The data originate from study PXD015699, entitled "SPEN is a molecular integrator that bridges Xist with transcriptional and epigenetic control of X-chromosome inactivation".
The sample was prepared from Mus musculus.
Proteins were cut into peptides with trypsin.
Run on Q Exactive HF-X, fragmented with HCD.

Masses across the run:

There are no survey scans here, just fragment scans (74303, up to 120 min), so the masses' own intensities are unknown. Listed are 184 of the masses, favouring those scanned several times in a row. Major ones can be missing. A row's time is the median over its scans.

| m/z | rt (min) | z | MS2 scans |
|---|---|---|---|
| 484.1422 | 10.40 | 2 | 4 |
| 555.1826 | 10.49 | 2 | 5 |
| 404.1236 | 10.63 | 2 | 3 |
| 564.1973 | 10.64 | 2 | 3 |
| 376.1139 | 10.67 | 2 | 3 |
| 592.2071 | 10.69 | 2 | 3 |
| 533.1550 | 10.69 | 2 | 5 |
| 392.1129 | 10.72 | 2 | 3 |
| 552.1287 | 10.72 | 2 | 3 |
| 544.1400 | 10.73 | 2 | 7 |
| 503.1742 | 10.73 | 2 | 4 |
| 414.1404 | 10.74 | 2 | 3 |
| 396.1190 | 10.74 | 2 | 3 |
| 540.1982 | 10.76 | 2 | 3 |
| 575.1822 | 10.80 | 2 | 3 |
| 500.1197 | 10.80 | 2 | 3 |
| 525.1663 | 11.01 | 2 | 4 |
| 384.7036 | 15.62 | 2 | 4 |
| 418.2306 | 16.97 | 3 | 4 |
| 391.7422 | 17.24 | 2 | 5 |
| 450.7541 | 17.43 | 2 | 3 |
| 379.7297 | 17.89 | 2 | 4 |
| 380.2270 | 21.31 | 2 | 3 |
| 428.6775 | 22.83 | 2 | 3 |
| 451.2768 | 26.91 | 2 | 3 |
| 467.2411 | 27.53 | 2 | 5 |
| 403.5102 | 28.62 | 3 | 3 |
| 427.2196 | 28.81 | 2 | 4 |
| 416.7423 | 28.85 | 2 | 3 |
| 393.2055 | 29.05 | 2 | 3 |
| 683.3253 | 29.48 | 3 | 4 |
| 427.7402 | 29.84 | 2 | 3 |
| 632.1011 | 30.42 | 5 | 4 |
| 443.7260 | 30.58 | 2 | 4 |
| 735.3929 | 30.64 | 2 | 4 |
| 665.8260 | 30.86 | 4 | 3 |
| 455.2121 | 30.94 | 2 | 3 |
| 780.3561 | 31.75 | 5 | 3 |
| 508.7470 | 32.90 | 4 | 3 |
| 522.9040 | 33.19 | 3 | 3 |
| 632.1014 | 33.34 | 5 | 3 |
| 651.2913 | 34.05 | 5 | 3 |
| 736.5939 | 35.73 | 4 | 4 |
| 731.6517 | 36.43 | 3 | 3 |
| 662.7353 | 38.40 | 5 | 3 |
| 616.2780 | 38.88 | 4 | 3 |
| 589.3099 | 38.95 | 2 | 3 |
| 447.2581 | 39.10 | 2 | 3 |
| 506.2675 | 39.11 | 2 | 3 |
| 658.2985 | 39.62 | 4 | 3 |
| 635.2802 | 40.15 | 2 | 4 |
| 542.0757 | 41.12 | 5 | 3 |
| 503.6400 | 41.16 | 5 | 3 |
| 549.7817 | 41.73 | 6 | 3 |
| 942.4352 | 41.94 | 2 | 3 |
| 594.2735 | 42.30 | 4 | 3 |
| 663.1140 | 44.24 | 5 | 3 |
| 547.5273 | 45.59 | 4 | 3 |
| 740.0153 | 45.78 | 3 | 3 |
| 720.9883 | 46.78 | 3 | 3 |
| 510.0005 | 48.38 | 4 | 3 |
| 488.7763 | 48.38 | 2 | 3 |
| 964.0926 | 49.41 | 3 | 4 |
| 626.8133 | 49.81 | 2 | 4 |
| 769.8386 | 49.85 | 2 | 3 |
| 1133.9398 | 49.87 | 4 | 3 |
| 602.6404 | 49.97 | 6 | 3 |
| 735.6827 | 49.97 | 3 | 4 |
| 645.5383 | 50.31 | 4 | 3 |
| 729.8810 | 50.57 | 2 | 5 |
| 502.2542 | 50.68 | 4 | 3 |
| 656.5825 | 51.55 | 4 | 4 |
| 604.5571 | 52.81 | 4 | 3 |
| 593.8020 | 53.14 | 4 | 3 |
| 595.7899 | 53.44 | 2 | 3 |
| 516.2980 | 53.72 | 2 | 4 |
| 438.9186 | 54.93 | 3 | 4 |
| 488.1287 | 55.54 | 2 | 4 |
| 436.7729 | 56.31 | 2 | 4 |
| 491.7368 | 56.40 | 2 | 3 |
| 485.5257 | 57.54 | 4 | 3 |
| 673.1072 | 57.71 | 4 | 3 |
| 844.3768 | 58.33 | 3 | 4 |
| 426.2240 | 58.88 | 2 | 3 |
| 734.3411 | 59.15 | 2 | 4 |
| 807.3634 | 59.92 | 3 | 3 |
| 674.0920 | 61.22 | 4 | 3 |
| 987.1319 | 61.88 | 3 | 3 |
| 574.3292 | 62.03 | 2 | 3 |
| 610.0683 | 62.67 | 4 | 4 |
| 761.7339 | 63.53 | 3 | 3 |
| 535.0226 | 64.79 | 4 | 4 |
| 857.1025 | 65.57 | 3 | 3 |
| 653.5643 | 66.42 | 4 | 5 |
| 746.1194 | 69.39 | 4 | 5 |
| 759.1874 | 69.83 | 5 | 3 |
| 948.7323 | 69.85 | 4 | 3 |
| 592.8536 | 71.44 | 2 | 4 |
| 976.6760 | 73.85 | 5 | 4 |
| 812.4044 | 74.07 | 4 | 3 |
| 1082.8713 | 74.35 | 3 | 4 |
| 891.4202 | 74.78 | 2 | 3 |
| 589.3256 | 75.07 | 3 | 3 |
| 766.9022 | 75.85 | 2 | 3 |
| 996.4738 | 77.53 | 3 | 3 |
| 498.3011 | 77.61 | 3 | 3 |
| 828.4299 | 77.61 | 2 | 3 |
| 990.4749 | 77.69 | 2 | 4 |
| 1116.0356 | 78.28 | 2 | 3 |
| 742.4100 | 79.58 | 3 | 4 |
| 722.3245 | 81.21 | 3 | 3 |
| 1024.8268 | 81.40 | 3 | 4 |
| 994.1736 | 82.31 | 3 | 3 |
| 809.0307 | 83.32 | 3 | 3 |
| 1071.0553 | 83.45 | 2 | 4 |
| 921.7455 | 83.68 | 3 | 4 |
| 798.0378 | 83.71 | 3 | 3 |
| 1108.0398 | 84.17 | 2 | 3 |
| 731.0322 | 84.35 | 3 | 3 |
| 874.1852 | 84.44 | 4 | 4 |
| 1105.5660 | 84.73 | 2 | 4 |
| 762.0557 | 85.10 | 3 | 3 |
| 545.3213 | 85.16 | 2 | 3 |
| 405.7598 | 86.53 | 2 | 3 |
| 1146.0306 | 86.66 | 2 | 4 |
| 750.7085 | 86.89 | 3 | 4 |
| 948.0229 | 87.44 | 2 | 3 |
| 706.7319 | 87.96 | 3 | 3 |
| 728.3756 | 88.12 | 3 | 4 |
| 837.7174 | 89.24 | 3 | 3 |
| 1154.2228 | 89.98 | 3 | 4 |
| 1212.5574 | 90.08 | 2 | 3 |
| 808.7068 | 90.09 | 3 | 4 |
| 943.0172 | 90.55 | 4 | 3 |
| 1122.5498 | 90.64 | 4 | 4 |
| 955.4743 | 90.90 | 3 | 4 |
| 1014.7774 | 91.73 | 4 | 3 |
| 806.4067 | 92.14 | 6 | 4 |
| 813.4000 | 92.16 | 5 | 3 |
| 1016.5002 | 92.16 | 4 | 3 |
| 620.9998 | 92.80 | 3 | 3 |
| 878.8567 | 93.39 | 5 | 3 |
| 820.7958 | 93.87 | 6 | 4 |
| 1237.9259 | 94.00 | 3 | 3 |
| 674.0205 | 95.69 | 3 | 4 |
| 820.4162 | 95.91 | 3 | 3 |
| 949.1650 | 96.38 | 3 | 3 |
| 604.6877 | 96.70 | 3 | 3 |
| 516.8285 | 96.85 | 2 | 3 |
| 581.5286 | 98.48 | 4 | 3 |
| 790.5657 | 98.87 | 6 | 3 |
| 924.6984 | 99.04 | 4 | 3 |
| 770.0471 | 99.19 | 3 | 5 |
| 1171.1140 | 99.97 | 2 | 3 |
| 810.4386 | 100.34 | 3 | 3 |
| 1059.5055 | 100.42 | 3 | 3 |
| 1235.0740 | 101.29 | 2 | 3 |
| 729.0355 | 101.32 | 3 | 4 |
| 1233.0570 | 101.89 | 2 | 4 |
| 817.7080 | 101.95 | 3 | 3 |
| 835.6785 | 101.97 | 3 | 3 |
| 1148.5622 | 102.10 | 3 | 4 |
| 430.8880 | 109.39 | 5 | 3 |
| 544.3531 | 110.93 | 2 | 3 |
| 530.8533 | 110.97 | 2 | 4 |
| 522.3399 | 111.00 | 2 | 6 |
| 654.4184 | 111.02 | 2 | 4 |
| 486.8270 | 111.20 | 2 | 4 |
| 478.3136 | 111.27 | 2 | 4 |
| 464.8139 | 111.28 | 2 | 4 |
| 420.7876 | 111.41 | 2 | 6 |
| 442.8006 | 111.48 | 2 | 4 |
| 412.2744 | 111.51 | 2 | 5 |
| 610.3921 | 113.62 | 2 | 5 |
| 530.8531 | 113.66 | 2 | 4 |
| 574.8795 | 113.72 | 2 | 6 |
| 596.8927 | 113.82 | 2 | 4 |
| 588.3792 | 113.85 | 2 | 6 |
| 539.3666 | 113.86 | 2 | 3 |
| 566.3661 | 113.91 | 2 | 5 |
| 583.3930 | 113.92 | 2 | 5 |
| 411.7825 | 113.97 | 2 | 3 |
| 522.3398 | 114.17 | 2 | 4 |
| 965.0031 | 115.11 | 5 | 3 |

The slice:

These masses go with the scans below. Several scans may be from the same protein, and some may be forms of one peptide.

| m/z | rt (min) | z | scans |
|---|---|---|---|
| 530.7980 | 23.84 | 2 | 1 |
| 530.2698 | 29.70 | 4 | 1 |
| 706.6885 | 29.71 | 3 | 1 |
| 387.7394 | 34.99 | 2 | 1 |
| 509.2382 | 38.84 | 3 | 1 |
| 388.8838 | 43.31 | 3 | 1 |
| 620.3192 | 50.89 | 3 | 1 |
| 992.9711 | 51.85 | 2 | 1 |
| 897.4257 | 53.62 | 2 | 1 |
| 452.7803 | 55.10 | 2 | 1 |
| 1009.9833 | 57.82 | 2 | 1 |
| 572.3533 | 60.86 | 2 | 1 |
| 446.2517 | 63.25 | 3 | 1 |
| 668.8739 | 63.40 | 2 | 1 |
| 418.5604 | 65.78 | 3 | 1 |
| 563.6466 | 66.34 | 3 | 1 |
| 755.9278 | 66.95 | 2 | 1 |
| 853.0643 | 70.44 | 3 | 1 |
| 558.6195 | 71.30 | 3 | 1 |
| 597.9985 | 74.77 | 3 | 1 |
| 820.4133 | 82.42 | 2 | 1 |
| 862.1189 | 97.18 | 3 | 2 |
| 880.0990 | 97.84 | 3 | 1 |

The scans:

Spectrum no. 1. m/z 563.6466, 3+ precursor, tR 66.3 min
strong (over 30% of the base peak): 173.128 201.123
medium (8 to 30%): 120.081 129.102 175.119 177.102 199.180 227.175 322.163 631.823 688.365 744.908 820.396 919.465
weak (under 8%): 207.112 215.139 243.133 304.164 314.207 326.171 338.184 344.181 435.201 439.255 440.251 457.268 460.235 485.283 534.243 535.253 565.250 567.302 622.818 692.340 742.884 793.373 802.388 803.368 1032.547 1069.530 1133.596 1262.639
Interpreted peaks:
| m/z | ion |
|---|---|
| 175.119 | y1 |
| 304.164 | y2 |
| 435.201 | y3 |
| 692.340 | y5 |
| 820.396 | y6 |
| 919.465 | y7 |
| 460.235 | y7²⁺ |
| 1032.547 | y8 |
| 1133.596 | y9 |
| 567.302 | y9²⁺ |
| 1262.639 | y10 |
| 631.823 | y10²⁺ |
| 688.365 | y11²⁺ |
| 744.908 | y12²⁺ |
| 201.123 | b2 |
| 314.207 | b3 |
| 802.388 | y6-H2O |
| 803.368 | y6-NH3 |
| 622.818 | y10-H2O²⁺ |
| 173.128 | a2 |
| 199.180 | IL-CO internal |
| 215.139 | TL internal |
| 227.175 | IL internal |
| 243.133 | LE internal |
| 326.171 | LET-H2O internal |
| 344.181 | LET internal |
| 457.268 | ILET internal |
Suggested sequence: TVILETLVQKEMER (near certain, 99%)
From: Serine-protein kinase ATM (Atm, Q62388)

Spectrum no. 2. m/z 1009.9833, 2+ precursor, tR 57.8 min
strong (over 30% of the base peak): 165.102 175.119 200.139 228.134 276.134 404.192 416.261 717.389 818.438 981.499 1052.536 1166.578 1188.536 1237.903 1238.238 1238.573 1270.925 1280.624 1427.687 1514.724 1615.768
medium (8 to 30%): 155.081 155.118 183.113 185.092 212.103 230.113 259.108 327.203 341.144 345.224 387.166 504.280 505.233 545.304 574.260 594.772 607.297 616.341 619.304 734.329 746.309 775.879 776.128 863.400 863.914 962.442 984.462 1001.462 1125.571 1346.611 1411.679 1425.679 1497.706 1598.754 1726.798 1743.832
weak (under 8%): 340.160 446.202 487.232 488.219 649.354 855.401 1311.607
Interpreted peaks:
| m/z | ion |
|---|---|
| 175.119 | y1 |
| 345.224 | y3 |
| 416.261 | y4 |
| 545.304 | y5 |
| 616.341 | y6 |
| 717.389 | y7 |
| 818.438 | y8 |
| 981.499 | y9 |
| 1052.536 | y10 |
| 1166.578 | y11 |
| 1280.624 | y12 |
| 1427.687 | y13 |
| 1514.724 | y14 |
| 1615.768 | y15 |
| 1743.832 | y16 |
| 276.134 | b2 |
| 404.192 | b3 |
| 1497.706 | y14-NH3 |
| 1598.754 | y15-NH3 |
| 1726.798 | y16-NH3 |
| 259.108 | b2-NH3 |
| 387.166 | b3-NH3 |
| 487.232 | b4-H2O |
| 488.219 | b4-NH3 |
| 574.260 | b5-H2O |
| 1001.462 | prec-NH3²⁺ |
| 212.103 | QT-H2O internal |
| 230.113 | QT internal |
Suggested sequence: FQQTSFNNAYTTAEAGIR (near certain, 99%)
From: Serine-protein kinase ATM (Atm, Q62388)

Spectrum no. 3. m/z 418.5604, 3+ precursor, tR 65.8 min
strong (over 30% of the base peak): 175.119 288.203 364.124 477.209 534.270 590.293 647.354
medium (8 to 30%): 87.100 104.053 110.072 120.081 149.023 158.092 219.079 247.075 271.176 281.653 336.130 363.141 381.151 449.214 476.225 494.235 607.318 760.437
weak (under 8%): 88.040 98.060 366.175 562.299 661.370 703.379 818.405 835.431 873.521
Interpreted peaks:
| m/z | ion |
|---|---|
| 175.119 | y1 |
| 288.203 | y2 |
| 534.270 | y4 |
| 647.354 | y5 |
| 760.437 | y6 |
| 873.521 | y7 |
| 381.151 | b3 |
| 494.235 | b4 |
| 607.318 | b5 |
| 835.431 | b7 |
| 158.092 | y1-NH3 |
| 271.176 | y2-NH3 |
| 363.141 | b3-H2O |
| 364.124 | b3-NH3 |
| 476.225 | b4-H2O |
| 477.209 | b4-NH3 |
| 590.293 | b5-NH3 |
| 703.379 | b6-NH3 |
| 818.405 | b7-NH3 |
| 219.079 | DM-CO internal |
| 247.075 | DM internal |
| 366.175 | DHL internal |
| 88.040 | imm. D |
| 104.053 | imm. M |
| 110.072 | imm. H |
Suggested sequence: QDHLLLDMLR (near certain, 99%)
From: Serine-protein kinase ATM (Atm, Q62388)

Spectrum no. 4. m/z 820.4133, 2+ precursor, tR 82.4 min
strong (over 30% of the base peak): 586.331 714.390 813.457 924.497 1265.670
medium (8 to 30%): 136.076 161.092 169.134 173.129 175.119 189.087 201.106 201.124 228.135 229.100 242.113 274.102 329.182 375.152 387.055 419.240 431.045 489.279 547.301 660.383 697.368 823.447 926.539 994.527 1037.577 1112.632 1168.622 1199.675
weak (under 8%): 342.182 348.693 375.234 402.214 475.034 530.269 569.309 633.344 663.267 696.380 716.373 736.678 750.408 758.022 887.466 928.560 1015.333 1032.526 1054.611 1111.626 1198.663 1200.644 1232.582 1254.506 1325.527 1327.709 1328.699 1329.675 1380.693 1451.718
Interpreted peaks:
| m/z | ion |
|---|---|
| 175.119 | y1 |
| 419.240 | y3 |
| 547.301 | y4 |
| 660.383 | y5 |
| 823.447 | y6 |
| 924.497 | y7 |
| 1037.577 | y8 |
| 1168.622 | y9 |
| 1265.670 | y10 |
| 633.344 | y10²⁺ |
| 1380.693 | y11 |
| 189.087 | b2 |
| 375.152 | b4 |
| 402.214 | y3-NH3 |
| 530.269 | y4-NH3 |
| 242.113 | b3-H2O |
| 161.092 | a2 |
| 274.102 | SAD internal |
| 342.182 | PML internal |
| 136.076 | imm. Y |
Suggested sequence: TSADPMLTYLQPFR (near certain, 99%)
From: Serine-protein kinase ATM (Atm, Q62388)

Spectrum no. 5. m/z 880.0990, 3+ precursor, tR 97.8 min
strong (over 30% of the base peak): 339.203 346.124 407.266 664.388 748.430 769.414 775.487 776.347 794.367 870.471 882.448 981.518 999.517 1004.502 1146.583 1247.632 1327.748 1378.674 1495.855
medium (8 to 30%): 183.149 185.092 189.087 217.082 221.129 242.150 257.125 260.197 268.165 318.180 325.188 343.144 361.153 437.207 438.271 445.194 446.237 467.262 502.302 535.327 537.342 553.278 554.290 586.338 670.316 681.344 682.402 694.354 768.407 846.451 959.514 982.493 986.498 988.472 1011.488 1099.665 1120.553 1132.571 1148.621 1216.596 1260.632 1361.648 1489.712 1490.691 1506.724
Interpreted peaks:
| m/z | ion |
|---|---|
| 260.197 | y2 |
| 407.266 | y3 |
| 535.327 | y4 |
| 268.165 | y4²⁺ |
| 682.402 | y5 |
| 769.414 | y6 |
| 870.471 | y7 |
| 999.517 | y8 |
| 1146.583 | y9 |
| 1247.632 | y10 |
| 1378.674 | y11 |
| 1506.724 | y12 |
| 318.180 | b3 |
| 446.237 | b4 |
| 794.367 | b8 |
| 1004.502 | b10 |
| 1132.571 | b11 |
| 1260.632 | b12 |
| 981.518 | y8-H2O |
| 982.493 | y8-NH3 |
| 1361.648 | y11-NH3 |
| 1489.712 | y12-NH3 |
| 776.347 | b8-H2O |
| 986.498 | b10-H2O |
| 185.092 | SP internal |
| 189.087 | TS internal |
| 242.150 | IQ internal |
| 257.125 | QQ internal |
| 339.203 | PLQ internal |
| 343.144 | QMT-H2O internal |
| 361.153 | QMT internal |
| 467.262 | PLQQ internal |
Suggested sequence: FGIQSSSSPLQQMTFETSFQFLK (near certain, 99%)
From: DNA-directed RNA polymerase I subunit RPA1 (Polr1a, O35134)

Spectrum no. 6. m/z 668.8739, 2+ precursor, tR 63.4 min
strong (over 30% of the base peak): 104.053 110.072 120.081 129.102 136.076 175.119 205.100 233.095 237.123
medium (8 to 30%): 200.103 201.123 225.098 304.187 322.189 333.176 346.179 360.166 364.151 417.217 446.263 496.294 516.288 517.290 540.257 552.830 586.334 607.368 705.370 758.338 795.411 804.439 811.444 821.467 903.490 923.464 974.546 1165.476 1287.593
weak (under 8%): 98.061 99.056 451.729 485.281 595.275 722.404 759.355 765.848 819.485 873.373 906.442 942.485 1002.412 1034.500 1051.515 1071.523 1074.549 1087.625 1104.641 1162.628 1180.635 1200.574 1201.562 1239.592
Interpreted peaks:
| m/z | ion |
|---|---|
| 175.119 | y1 |
| 607.368 | y4 |
| 722.404 | y5 |
| 821.467 | y6 |
| 496.294 | y8²⁺ |
| 1104.641 | y9 |
| 552.830 | y9²⁺ |
| 233.095 | b2 |
| 346.179 | b3 |
| 417.217 | b4 |
| 516.288 | b5 |
| 1162.628 | b10 |
| 705.370 | y5-NH3 |
| 804.439 | y6-NH3 |
| 974.546 | y8-NH3 |
| 1087.625 | y9-NH3 |
| 205.100 | a2 |
| 104.053 | imm. M |
| 136.076 | imm. Y |
Suggested sequence: TMLAVVDYLRR (near certain, 99%)
From: Serine-protein kinase ATM (Atm, Q62388)
Apparently also in the isolation window: MDANSTVSEEMSEVIHAR, 3+, precursor 669.30. Ions: y7 811.444, y8 942.485, y9 1071.523, y10 1200.574, y11 1287.593

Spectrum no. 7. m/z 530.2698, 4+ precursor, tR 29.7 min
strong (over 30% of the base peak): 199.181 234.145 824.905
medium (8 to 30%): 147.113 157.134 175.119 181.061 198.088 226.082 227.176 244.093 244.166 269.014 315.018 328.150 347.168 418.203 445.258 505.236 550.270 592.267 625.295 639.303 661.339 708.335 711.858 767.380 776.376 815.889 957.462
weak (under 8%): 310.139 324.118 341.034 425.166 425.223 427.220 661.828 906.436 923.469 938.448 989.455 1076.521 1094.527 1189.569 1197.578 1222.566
Interpreted peaks:
| m/z | ion |
|---|---|
| 147.113 | y1 |
| 234.145 | y2 |
| 957.462 | y8 |
| 1094.527 | y9 |
| 661.339 | y11²⁺ |
| 711.858 | y12²⁺ |
| 776.376 | y13²⁺ |
| 824.905 | y14²⁺ |
| 550.270 | y14³⁺ |
| 227.176 | b2 |
| 1076.521 | y9-H2O |
| 767.380 | y13-H2O²⁺ |
| 815.889 | y14-H2O²⁺ |
| 199.181 | a2 |
| 244.093 | QD internal |
| 310.139 | PET-H2O internal |
| 328.150 | PET internal |
| 427.220 | PETV internal |
Suggested sequence: LIQDPETVQHLDRHSDSK (near certain, 99%)
From: Serine-protein kinase ATM (Atm, Q62388)

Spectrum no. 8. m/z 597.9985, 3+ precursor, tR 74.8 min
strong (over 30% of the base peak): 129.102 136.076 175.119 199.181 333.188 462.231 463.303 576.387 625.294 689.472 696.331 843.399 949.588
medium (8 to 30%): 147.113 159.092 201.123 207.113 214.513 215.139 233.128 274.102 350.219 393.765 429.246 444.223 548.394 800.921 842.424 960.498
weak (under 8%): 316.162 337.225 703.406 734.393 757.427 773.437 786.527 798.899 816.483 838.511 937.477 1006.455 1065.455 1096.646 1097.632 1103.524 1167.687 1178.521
Interpreted peaks:
| m/z | ion |
|---|---|
| 175.119 | y1 |
| 333.188 | y3 |
| 462.231 | y4 |
| 625.294 | y5 |
| 696.331 | y6 |
| 843.399 | y7 |
| 1006.455 | y8 |
| 1103.524 | y9 |
| 463.303 | b4 |
| 576.387 | b5 |
| 689.472 | b6 |
| 786.527 | b7 |
| 393.765 | b7²⁺ |
| 949.588 | b8 |
| 1096.646 | b9 |
| 1167.687 | b10 |
| 316.162 | y3-NH3 |
| 444.223 | y4-H2O |
| 199.181 | a2 |
| 548.394 | a5 |
| 350.219 | LVH internal |
| 136.076 | imm. Y |
Suggested sequence: ILVHILPYFAYEGTR (near certain, 99%)
From: Serine-protein kinase ATM (Atm, Q62388)

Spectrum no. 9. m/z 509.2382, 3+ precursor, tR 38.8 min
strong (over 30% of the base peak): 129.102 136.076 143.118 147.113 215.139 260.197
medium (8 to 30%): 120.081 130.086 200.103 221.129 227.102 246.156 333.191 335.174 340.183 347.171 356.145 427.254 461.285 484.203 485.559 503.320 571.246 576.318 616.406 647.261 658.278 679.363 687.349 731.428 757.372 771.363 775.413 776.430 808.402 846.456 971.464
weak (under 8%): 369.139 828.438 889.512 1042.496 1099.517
Interpreted peaks:
| m/z | ion |
|---|---|
| 147.113 | y1 |
| 333.191 | y2 |
| 461.285 | y3 |
| 679.363 | y5 |
| 340.183 | y5²⁺ |
| 808.402 | y6 |
| 971.464 | y7 |
| 1042.496 | y8 |
| 1099.517 | y9 |
| 485.559 | y12³⁺ |
| 484.203 | b5 |
| 129.102 | y1-H2O |
| 130.086 | y1-NH3 |
| 356.145 | PEE internal |
| 136.076 | imm. Y |
Suggested sequence: APEEGAYESMKWK (near certain, 99%)
From: Serine-protein kinase ATM (Atm, Q62388)

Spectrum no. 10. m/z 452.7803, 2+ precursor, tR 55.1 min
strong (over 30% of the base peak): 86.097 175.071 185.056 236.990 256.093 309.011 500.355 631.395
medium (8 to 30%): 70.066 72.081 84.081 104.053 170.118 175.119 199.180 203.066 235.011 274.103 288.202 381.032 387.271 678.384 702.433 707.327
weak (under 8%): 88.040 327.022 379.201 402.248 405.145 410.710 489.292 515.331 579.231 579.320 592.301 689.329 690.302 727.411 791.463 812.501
Interpreted peaks:
| m/z | ion |
|---|---|
| 379.201 | y3 |
| 579.320 | y5 |
| 678.384 | y6 |
| 791.463 | y7 |
| 199.180 | a2 |
| 72.081 | imm. V |
| 84.081 | imm. K-NH3 |
| 86.097 | imm. L/I |
| 104.053 | imm. M |
Suggested sequence: ILVSLTMK (very likely, 95%)
From: Serine-protein kinase ATM (Atm, Q62388)
Apparently also in the isolation window: DSAMLVLR, 2+, precursor 452.75. Ions: y1 175.119, b2 203.066, b3 274.103, y2 288.202, y3 387.271, b4 405.145, y4 500.355, y5 631.395, y6 702.433

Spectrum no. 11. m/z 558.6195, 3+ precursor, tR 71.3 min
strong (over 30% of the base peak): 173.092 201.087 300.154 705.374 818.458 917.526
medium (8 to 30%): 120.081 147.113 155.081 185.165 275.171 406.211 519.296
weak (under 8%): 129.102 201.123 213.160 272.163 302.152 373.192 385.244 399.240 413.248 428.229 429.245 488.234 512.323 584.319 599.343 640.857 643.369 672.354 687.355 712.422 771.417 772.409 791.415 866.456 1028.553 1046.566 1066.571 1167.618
Interpreted peaks:
| m/z | ion |
|---|---|
| 147.113 | y1 |
| 866.456 | y7 |
| 1066.571 | y9 |
| 1167.618 | y10 |
| 584.319 | y10²⁺ |
| 640.857 | y11²⁺ |
| 129.102 | y1-H2O |
| 120.081 | imm. F |
Suggested sequence: MDFLTTVKEYAVEK (very likely, 90%)
From: Serine-protein kinase ATM (Atm, Q62388)
Apparently also in the isolation window: AEVLWLMGAK, 2+, precursor 559.31. Ions: b2 201.087, y3 275.171, b3 300.154, y4 406.211, y5 519.296, y6 705.374, y7 818.458, y8 917.526, y9 1046.566

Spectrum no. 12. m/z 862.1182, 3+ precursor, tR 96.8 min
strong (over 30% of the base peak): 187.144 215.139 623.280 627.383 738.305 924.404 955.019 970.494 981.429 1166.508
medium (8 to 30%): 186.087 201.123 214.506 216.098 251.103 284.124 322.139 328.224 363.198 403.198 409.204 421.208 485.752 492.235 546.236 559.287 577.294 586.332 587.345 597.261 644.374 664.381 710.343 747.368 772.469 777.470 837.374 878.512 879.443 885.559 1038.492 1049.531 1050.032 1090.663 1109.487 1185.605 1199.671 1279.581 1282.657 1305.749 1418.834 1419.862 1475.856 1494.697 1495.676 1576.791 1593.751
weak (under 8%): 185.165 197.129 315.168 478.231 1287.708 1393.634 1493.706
Interpreted peaks:
| m/z | ion |
|---|---|
| 363.198 | y3 |
| 492.235 | y4 |
| 623.280 | y5 |
| 738.305 | y6 |
| 837.374 | y7 |
| 924.404 | y8 |
| 981.429 | y9 |
| 1109.487 | y10 |
| 1166.508 | y11 |
| 1279.581 | y12 |
| 1393.634 | y13 |
| 1593.751 | y15 |
| 1185.605 | y22²⁺ |
| 215.139 | b2 |
| 328.224 | b3 |
| 878.512 | b8 |
| 1090.663 | b10 |
| 1305.749 | b12 |
| 1418.834 | b13 |
| 1475.856 | b14 |
| 546.236 | y10-H2O²⁺ |
| 197.129 | b2-H2O |
| 644.374 | b12-H2O²⁺ |
| 187.144 | a2 |
| 186.087 | GQ internal |
| 201.123 | LS internal |
| 216.098 | TN internal |
| 315.168 | LSN internal |
Suggested sequence: TILSNVLHIVTNLGQGSVDMESTR (near certain, 99%)
From: Serine-protein kinase ATM (Atm, Q62388)

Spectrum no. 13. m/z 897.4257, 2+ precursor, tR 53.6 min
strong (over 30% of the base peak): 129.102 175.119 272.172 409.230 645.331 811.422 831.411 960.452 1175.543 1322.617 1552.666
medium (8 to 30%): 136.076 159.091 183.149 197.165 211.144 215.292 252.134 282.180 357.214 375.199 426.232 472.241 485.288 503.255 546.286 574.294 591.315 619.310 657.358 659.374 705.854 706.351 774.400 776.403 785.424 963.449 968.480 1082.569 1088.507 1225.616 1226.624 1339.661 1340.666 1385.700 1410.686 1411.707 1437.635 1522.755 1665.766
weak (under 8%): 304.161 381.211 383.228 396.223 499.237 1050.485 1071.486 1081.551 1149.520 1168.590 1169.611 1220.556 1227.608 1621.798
Interpreted peaks:
| m/z | ion |
|---|---|
| 175.119 | y1 |
| 304.161 | y2 |
| 375.199 | y3 |
| 503.255 | y4 |
| 574.294 | y5 |
| 645.331 | y6 |
| 831.411 | y7 |
| 960.452 | y8 |
| 1088.507 | y9 |
| 1175.543 | y10 |
| 1322.617 | y11 |
| 1437.635 | y12 |
| 1552.666 | y13 |
| 1665.766 | y14 |
| 357.214 | b3 |
| 472.241 | b4 |
| 619.310 | b5 |
| 963.449 | b8 |
| 1149.520 | b9 |
| 1220.556 | b10 |
| 1071.486 | y9-NH3 |
| 591.315 | a5 |
| 159.091 | imm. W |
Suggested sequence: KIDDFSQEWAAQAER (near certain, 99%)
From: DNA-directed RNA polymerase I subunit RPA1 (Polr1a, O35134)

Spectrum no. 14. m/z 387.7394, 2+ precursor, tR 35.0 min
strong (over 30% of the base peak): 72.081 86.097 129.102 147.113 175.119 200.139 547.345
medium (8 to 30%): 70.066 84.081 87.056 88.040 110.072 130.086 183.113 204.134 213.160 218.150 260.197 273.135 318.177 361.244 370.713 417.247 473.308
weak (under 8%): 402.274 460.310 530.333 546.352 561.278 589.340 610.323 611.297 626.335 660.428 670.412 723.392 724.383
Interpreted peaks:
| m/z | ion |
|---|---|
| 147.113 | y1 |
| 260.197 | y2 |
| 361.244 | y3 |
| 460.310 | y4 |
| 547.345 | y5 |
| 660.428 | y6 |
| 129.102 | y1-H2O |
| 130.086 | y1-NH3 |
| 87.056 | a1 |
| 200.139 | a2 |
| 72.081 | imm. V |
| 84.081 | imm. K-NH3 |
| 86.097 | imm. L/I |
Suggested sequence: NLSVTIK (near certain, 98%)
From: Serine-protein kinase ATM (Atm, Q62388)

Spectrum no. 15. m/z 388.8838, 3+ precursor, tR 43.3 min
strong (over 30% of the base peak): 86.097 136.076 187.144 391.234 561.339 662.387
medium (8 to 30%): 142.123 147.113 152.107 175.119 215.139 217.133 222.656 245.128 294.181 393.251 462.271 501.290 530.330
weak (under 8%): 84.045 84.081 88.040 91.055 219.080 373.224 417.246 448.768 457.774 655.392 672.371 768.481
Interpreted peaks:
| m/z | ion |
|---|---|
| 175.119 | y1 |
| 222.656 | y3²⁺ |
| 393.251 | y6²⁺ |
| 457.774 | y7²⁺ |
| 501.290 | y8²⁺ |
| 655.392 | y5-NH3 |
| 448.768 | y7-H2O²⁺ |
| 84.045 | imm. E-H2O |
| 86.097 | imm. L/I |
| 88.040 | imm. D |
| 136.076 | imm. Y |
Suggested sequence: YSEILDLRR (near certain, 99%)
From: DNA-directed RNA polymerase I subunit RPA1 (Polr1a, O35134)
Apparently also in the isolation window: LTVAPFK, 2+, precursor 388.24. Ions: y1 147.113, b2 215.139, y2 294.181, y3 391.234, y4 462.271, y5 561.339, y6 662.387

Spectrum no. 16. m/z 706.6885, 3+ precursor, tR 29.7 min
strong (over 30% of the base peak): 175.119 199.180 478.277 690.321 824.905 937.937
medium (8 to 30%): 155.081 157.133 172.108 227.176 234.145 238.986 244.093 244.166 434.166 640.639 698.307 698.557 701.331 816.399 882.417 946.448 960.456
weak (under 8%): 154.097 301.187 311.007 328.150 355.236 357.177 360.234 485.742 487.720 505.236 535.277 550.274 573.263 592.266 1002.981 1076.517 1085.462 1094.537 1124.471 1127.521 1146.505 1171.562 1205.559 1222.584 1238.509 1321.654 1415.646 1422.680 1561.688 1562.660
Same neutral mass as scan 7, at another charge and at about the same time. Shared peaks include scan 7's b2, y2, y9 and y14²⁺.
Interpreted peaks:
| m/z | ion |
|---|---|
| 234.145 | y2 |
| 573.263 | y5 |
| 1094.537 | y9 |
| 1222.584 | y10 |
| 1321.654 | y11 |
| 824.905 | y14²⁺ |
| 882.417 | y15²⁺ |
| 946.448 | y16²⁺ |
| 1002.981 | y17²⁺ |
| 227.176 | b2 |
| 355.236 | b3 |
| 1076.517 | y9-H2O |
| 1205.559 | y10-NH3 |
| 816.399 | y14-NH3²⁺ |
| 937.937 | y16-NH3²⁺ |
| 199.180 | a2 |
| 328.150 | PET internal |
| 357.177 | IQD internal |
| 478.277 | VQHL internal |
Suggested sequence: LIQDPETVQHLDRHSDSK (near certain, 99%)
From: Serine-protein kinase ATM (Atm, Q62388)

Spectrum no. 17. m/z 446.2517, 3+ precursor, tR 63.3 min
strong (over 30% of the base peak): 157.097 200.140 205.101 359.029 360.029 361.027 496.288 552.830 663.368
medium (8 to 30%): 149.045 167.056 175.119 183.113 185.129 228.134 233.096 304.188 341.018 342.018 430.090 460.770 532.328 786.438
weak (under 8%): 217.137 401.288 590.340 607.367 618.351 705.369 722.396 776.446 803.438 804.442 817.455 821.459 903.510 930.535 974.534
The same neutral mass as scan 6, in a different charge state and at about the same time. The peaks in common include that scan's b2, y1, y4, y5, y6, y8²⁺ and y9²⁺.
Interpreted peaks:
| m/z | ion |
|---|---|
| 175.119 | y1 |
| 607.367 | y4 |
| 304.188 | y4²⁺ |
| 722.396 | y5 |
| 821.459 | y6 |
| 460.770 | y7²⁺ |
| 496.288 | y8²⁺ |
| 552.830 | y9²⁺ |
| 618.351 | y10²⁺ |
| 233.096 | b2 |
| 590.340 | y4-NH3 |
| 705.369 | y5-NH3 |
| 804.442 | y6-NH3 |
| 903.510 | y7-NH3 |
| 974.534 | y8-NH3 |
| 205.101 | a2 |
Suggested sequence: TMLAVVDYLRR (near certain, 99%)
From: Serine-protein kinase ATM (Atm, Q62388)

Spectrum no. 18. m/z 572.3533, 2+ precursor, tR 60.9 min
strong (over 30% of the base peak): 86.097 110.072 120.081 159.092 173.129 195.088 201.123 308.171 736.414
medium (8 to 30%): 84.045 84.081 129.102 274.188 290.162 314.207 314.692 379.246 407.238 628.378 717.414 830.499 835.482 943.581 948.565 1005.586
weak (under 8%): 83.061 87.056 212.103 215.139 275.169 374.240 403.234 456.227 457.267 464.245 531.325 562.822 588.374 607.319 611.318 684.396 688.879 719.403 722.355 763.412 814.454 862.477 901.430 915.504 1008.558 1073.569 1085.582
Against scan 1, the neutral mass is about 545.23 Da lighter. Recurring here: scan 1's b2 and b3. Moved by the same mass: that scan's y6 to 275.169 (y2 here), y7 to 374.240 (y3 here), y9 to 588.374 (y5 here), y10 to 717.414 (y6 here).
Interpreted peaks:
| m/z | ion |
|---|---|
| 275.169 | y2 |
| 374.240 | y3 |
| 588.374 | y5 |
| 717.414 | y6 |
| 830.499 | y7 |
| 943.581 | y8 |
| 201.123 | b2 |
| 314.207 | b3 |
| 129.102 | y1-H2O |
| 407.238 | y7-NH3²⁺ |
| 173.129 | a2 |
| 457.267 | ILET internal |
| 84.045 | imm. E-H2O |
| 84.081 | imm. K-NH3 |
| 86.097 | imm. L/I |
Suggested sequence: TVILETLVQK (near certain, 99%)
From: Serine-protein kinase ATM (Atm, Q62388)
Apparently also in the isolation window: HGLVPFAFVR, 2+, precursor 571.83. Ions: b2 195.088, y2 274.188, b3 308.171, y6 736.414, y7 835.482, y8 948.565, y9 1005.586

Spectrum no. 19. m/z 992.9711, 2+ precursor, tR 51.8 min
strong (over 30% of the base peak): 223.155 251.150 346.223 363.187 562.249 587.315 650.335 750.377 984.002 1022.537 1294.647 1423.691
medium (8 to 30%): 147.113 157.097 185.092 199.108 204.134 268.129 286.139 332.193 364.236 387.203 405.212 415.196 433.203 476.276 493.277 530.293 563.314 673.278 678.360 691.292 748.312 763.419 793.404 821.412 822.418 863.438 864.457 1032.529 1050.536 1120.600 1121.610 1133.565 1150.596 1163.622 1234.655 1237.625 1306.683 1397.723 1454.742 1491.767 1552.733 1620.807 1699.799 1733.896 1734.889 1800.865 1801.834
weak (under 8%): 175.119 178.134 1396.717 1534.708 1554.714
Interpreted peaks:
| m/z | ion |
|---|---|
| 147.113 | y1 |
| 363.187 | y3 |
| 476.276 | y4 |
| 650.335 | y6 |
| 763.419 | y7 |
| 1022.537 | y10 |
| 1150.596 | y11 |
| 1237.625 | y12 |
| 1294.647 | y13 |
| 1423.691 | y14 |
| 1552.733 | y15 |
| 1699.799 | y16 |
| 185.092 | b2 |
| 286.139 | b3 |
| 433.203 | b4 |
| 562.249 | b5 |
| 691.292 | b6 |
| 748.312 | b7 |
| 1133.565 | y11-NH3 |
| 1534.708 | y15-H2O |
| 268.129 | b3-H2O |
| 415.196 | b4-H2O |
| 673.278 | b6-H2O |
| 157.097 | a2 |
| 405.212 | a4 |
| 199.108 | PT internal |
Suggested sequence: SPTFEEGSQGTTISSLSEK (near certain, 99%)
From: Serine-protein kinase ATM (Atm, Q62388)
Apparently also in the isolation window: HLLEGQNASVLAYGPTGAGK, 2+, precursor 992.02. Ions: y2 204.134, b2 251.150, y4 332.193, b3 364.236, b4 493.277, y6 530.293, y7 587.315, b6 678.360, y8 750.377, y9 821.412, b8 863.438, y12 1120.600, b13 1396.717

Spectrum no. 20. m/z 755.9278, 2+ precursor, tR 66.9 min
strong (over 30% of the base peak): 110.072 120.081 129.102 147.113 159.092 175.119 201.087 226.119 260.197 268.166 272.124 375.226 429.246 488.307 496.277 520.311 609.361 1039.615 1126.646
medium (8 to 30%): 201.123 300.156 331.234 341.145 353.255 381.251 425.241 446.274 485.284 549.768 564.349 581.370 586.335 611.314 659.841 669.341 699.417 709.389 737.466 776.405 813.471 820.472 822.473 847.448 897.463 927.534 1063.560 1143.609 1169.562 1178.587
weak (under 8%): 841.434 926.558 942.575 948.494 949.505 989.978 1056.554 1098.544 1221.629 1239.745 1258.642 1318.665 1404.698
Interpreted peaks:
| m/z | ion |
|---|---|
| 147.113 | y1 |
| 331.234 | y3 |
| 1039.615 | y9 |
| 520.311 | y9²⁺ |
| 1126.646 | y10 |
| 201.087 | b2 |
| 272.124 | b3 |
| 129.102 | y1-H2O |
| 201.123 | y2-NH3 |
| 709.389 | PEQIQI internal |
Suggested sequence: EAALSPEQIQILAK (near certain, 98%)
From: Transcription regulator protein BACH1 (Bach1, P97302)
Apparently also in the isolation window: LHSIILANPQDNENFIATVR, 3+, precursor 755.74. Ions: y1 175.119, y4 446.274, b5 564.349, y7 820.472, y8 949.505, y9 1063.560, y10 1178.587

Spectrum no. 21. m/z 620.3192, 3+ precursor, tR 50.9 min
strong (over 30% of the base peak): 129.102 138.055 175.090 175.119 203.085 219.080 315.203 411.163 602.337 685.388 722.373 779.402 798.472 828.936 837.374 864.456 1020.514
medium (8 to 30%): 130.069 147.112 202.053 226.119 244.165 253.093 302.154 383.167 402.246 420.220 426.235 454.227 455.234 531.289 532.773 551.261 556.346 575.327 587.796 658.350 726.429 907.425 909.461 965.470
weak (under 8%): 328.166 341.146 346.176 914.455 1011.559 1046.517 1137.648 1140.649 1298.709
Interpreted peaks:
| m/z | ion |
|---|---|
| 175.119 | y1 |
| 402.246 | y4 |
| 531.289 | y5 |
| 658.350 | y12²⁺ |
| 779.402 | y14²⁺ |
| 828.936 | y15²⁺ |
| 864.456 | y16²⁺ |
| 203.085 | b2 |
| 302.154 | b3 |
| 1011.559 | y9-NH3 |
| 175.090 | a2 |
Suggested sequence: MAVNQTGEREVLEAVGR (near certain, 99%)
From: Serine-protein kinase ATM (Atm, Q62388)
Apparently also in the isolation window: AM[Oxidation]LDQLMGTSR, 2+, precursor 619.80. Ions: b2 219.080, y4 420.220, y5 551.261, y8 907.425, y9 1020.514

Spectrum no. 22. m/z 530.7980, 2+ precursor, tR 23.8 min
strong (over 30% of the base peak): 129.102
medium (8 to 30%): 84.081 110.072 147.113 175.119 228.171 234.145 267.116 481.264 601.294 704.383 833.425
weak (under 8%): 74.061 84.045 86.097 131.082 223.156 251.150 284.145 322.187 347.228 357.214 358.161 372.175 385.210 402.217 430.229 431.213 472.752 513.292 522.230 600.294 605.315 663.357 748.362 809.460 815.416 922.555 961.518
Interpreted peaks:
| m/z | ion |
|---|---|
| 147.113 | y1 |
| 234.145 | y2 |
| 347.228 | y3 |
| 605.315 | y5 |
| 704.383 | y6 |
| 833.425 | y7 |
| 961.518 | y8 |
| 481.264 | y8²⁺ |
| 228.171 | b2 |
| 357.214 | b3 |
| 129.102 | y1-H2O |
| 815.416 | y7-H2O |
| 472.752 | y8-NH3²⁺ |
| 358.161 | EVE internal |
| 372.175 | EEL internal |
| 84.045 | imm. E-H2O |
| 84.081 | imm. K-NH3 |
| 86.097 | imm. L/I |
Suggested sequence: VKEVEELSK (near certain, 99%)
From: Serine-protein kinase ATM (Atm, Q62388)

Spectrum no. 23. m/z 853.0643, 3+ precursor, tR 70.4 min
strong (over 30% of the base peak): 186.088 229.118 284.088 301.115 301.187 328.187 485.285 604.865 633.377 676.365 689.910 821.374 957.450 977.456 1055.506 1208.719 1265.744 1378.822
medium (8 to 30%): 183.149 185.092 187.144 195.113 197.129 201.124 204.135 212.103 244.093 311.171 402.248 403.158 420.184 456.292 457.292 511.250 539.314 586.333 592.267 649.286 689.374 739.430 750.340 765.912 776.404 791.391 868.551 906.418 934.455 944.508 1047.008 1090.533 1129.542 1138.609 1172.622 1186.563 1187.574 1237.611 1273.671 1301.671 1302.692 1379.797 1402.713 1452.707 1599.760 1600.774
Interpreted peaks:
| m/z | ion |
|---|---|
| 402.248 | y3 |
| 676.365 | y5 |
| 791.391 | y6 |
| 906.418 | y7 |
| 977.456 | y8 |
| 1090.533 | y9 |
| 1237.611 | y10 |
| 1452.707 | y12 |
| 1599.760 | y13 |
| 957.450 | y16²⁺ |
| 1055.506 | y18²⁺ |
| 1186.563 | y20²⁺ |
| 186.088 | b2 |
| 301.115 | b3 |
| 1047.008 | y18-NH3²⁺ |
| 284.088 | b3-NH3 |
| 311.171 | PVN internal |
| 511.250 | PVNEA internal |
| 1600.774 | y13 M+1 |
Suggested sequence: GQDFPVNEAFSQFLADDHHQVR (near certain, 99%)
From: Serine-protein kinase ATM (Atm, Q62388)

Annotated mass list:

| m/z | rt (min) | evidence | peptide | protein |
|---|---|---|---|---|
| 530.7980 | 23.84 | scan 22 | VKEVEELSK | Atm |
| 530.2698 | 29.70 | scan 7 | LIQDPETVQHLDRHSDSK | Atm |
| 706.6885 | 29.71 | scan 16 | LIQDPETVQHLDRHSDSK | Atm |
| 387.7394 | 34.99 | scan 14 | NLSVTIK | Atm |
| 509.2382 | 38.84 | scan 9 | APEEGAYESMKWK | Atm |
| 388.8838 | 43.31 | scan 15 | YSEILDLRR | Polr1a |
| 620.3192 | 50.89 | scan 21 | MAVNQTGEREVLEAVGR | Atm |
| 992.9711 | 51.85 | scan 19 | SPTFEEGSQGTTISSLSEK | Atm |
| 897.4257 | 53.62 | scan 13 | KIDDFSQEWAAQAER | Polr1a |
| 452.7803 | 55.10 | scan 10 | ILVSLTMK | Atm |
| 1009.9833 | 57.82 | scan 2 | FQQTSFNNAYTTAEAGIR | Atm |
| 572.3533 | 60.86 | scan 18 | TVILETLVQK | Atm |
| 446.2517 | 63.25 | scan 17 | TMLAVVDYLRR | Atm |
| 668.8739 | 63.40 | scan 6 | TMLAVVDYLRR | Atm |
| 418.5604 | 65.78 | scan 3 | QDHLLLDMLR | Atm |
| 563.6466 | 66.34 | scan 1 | TVILETLVQKEMER | Atm |
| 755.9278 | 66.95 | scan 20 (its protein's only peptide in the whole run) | EAALSPEQIQILAK | Bach1 (rests on one peptide) |
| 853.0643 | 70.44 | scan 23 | GQDFPVNEAFSQFLADDHHQVR | Atm |
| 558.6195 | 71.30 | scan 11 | MDFLTTVKEYAVEK | Atm |
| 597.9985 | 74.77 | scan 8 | ILVHILPYFAYEGTR | Atm |
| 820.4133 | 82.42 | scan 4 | TSADPMLTYLQPFR | Atm |
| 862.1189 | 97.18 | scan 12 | TILSNVLHIVTNLGQGSVDMESTR | Atm |
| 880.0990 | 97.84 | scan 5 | FGIQSSSSPLQQMTFETSFQFLK | Polr1a |

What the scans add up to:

- Scans 1, 2, 3, 4, 6, 7, 8, 9, 10, 11, 12, 14, 16, 17, 18, 19, 21, 22 and 23: 17 peptides of Serine-protein kinase ATM (Atm, Q62388). These scans cover residues 33-50, 297-309, 610-617, 659-672, 895-904, 991-1014, 1067-1088, 1118-1135, 1293-1307, 1560-1566, 1663-1679, 1761-1774, 1914-1924, 1980-1998, 2161-2169 and 2237-2250 of its 3066 residues.
- Scans 5, 13 and 15: 3 peptides of DNA-directed RNA polymerase I subunit RPA1 (Polr1a, O35134). These scans cover residues 1173-1187, 1588-1596 and 1657-1679 of its 1717 residues.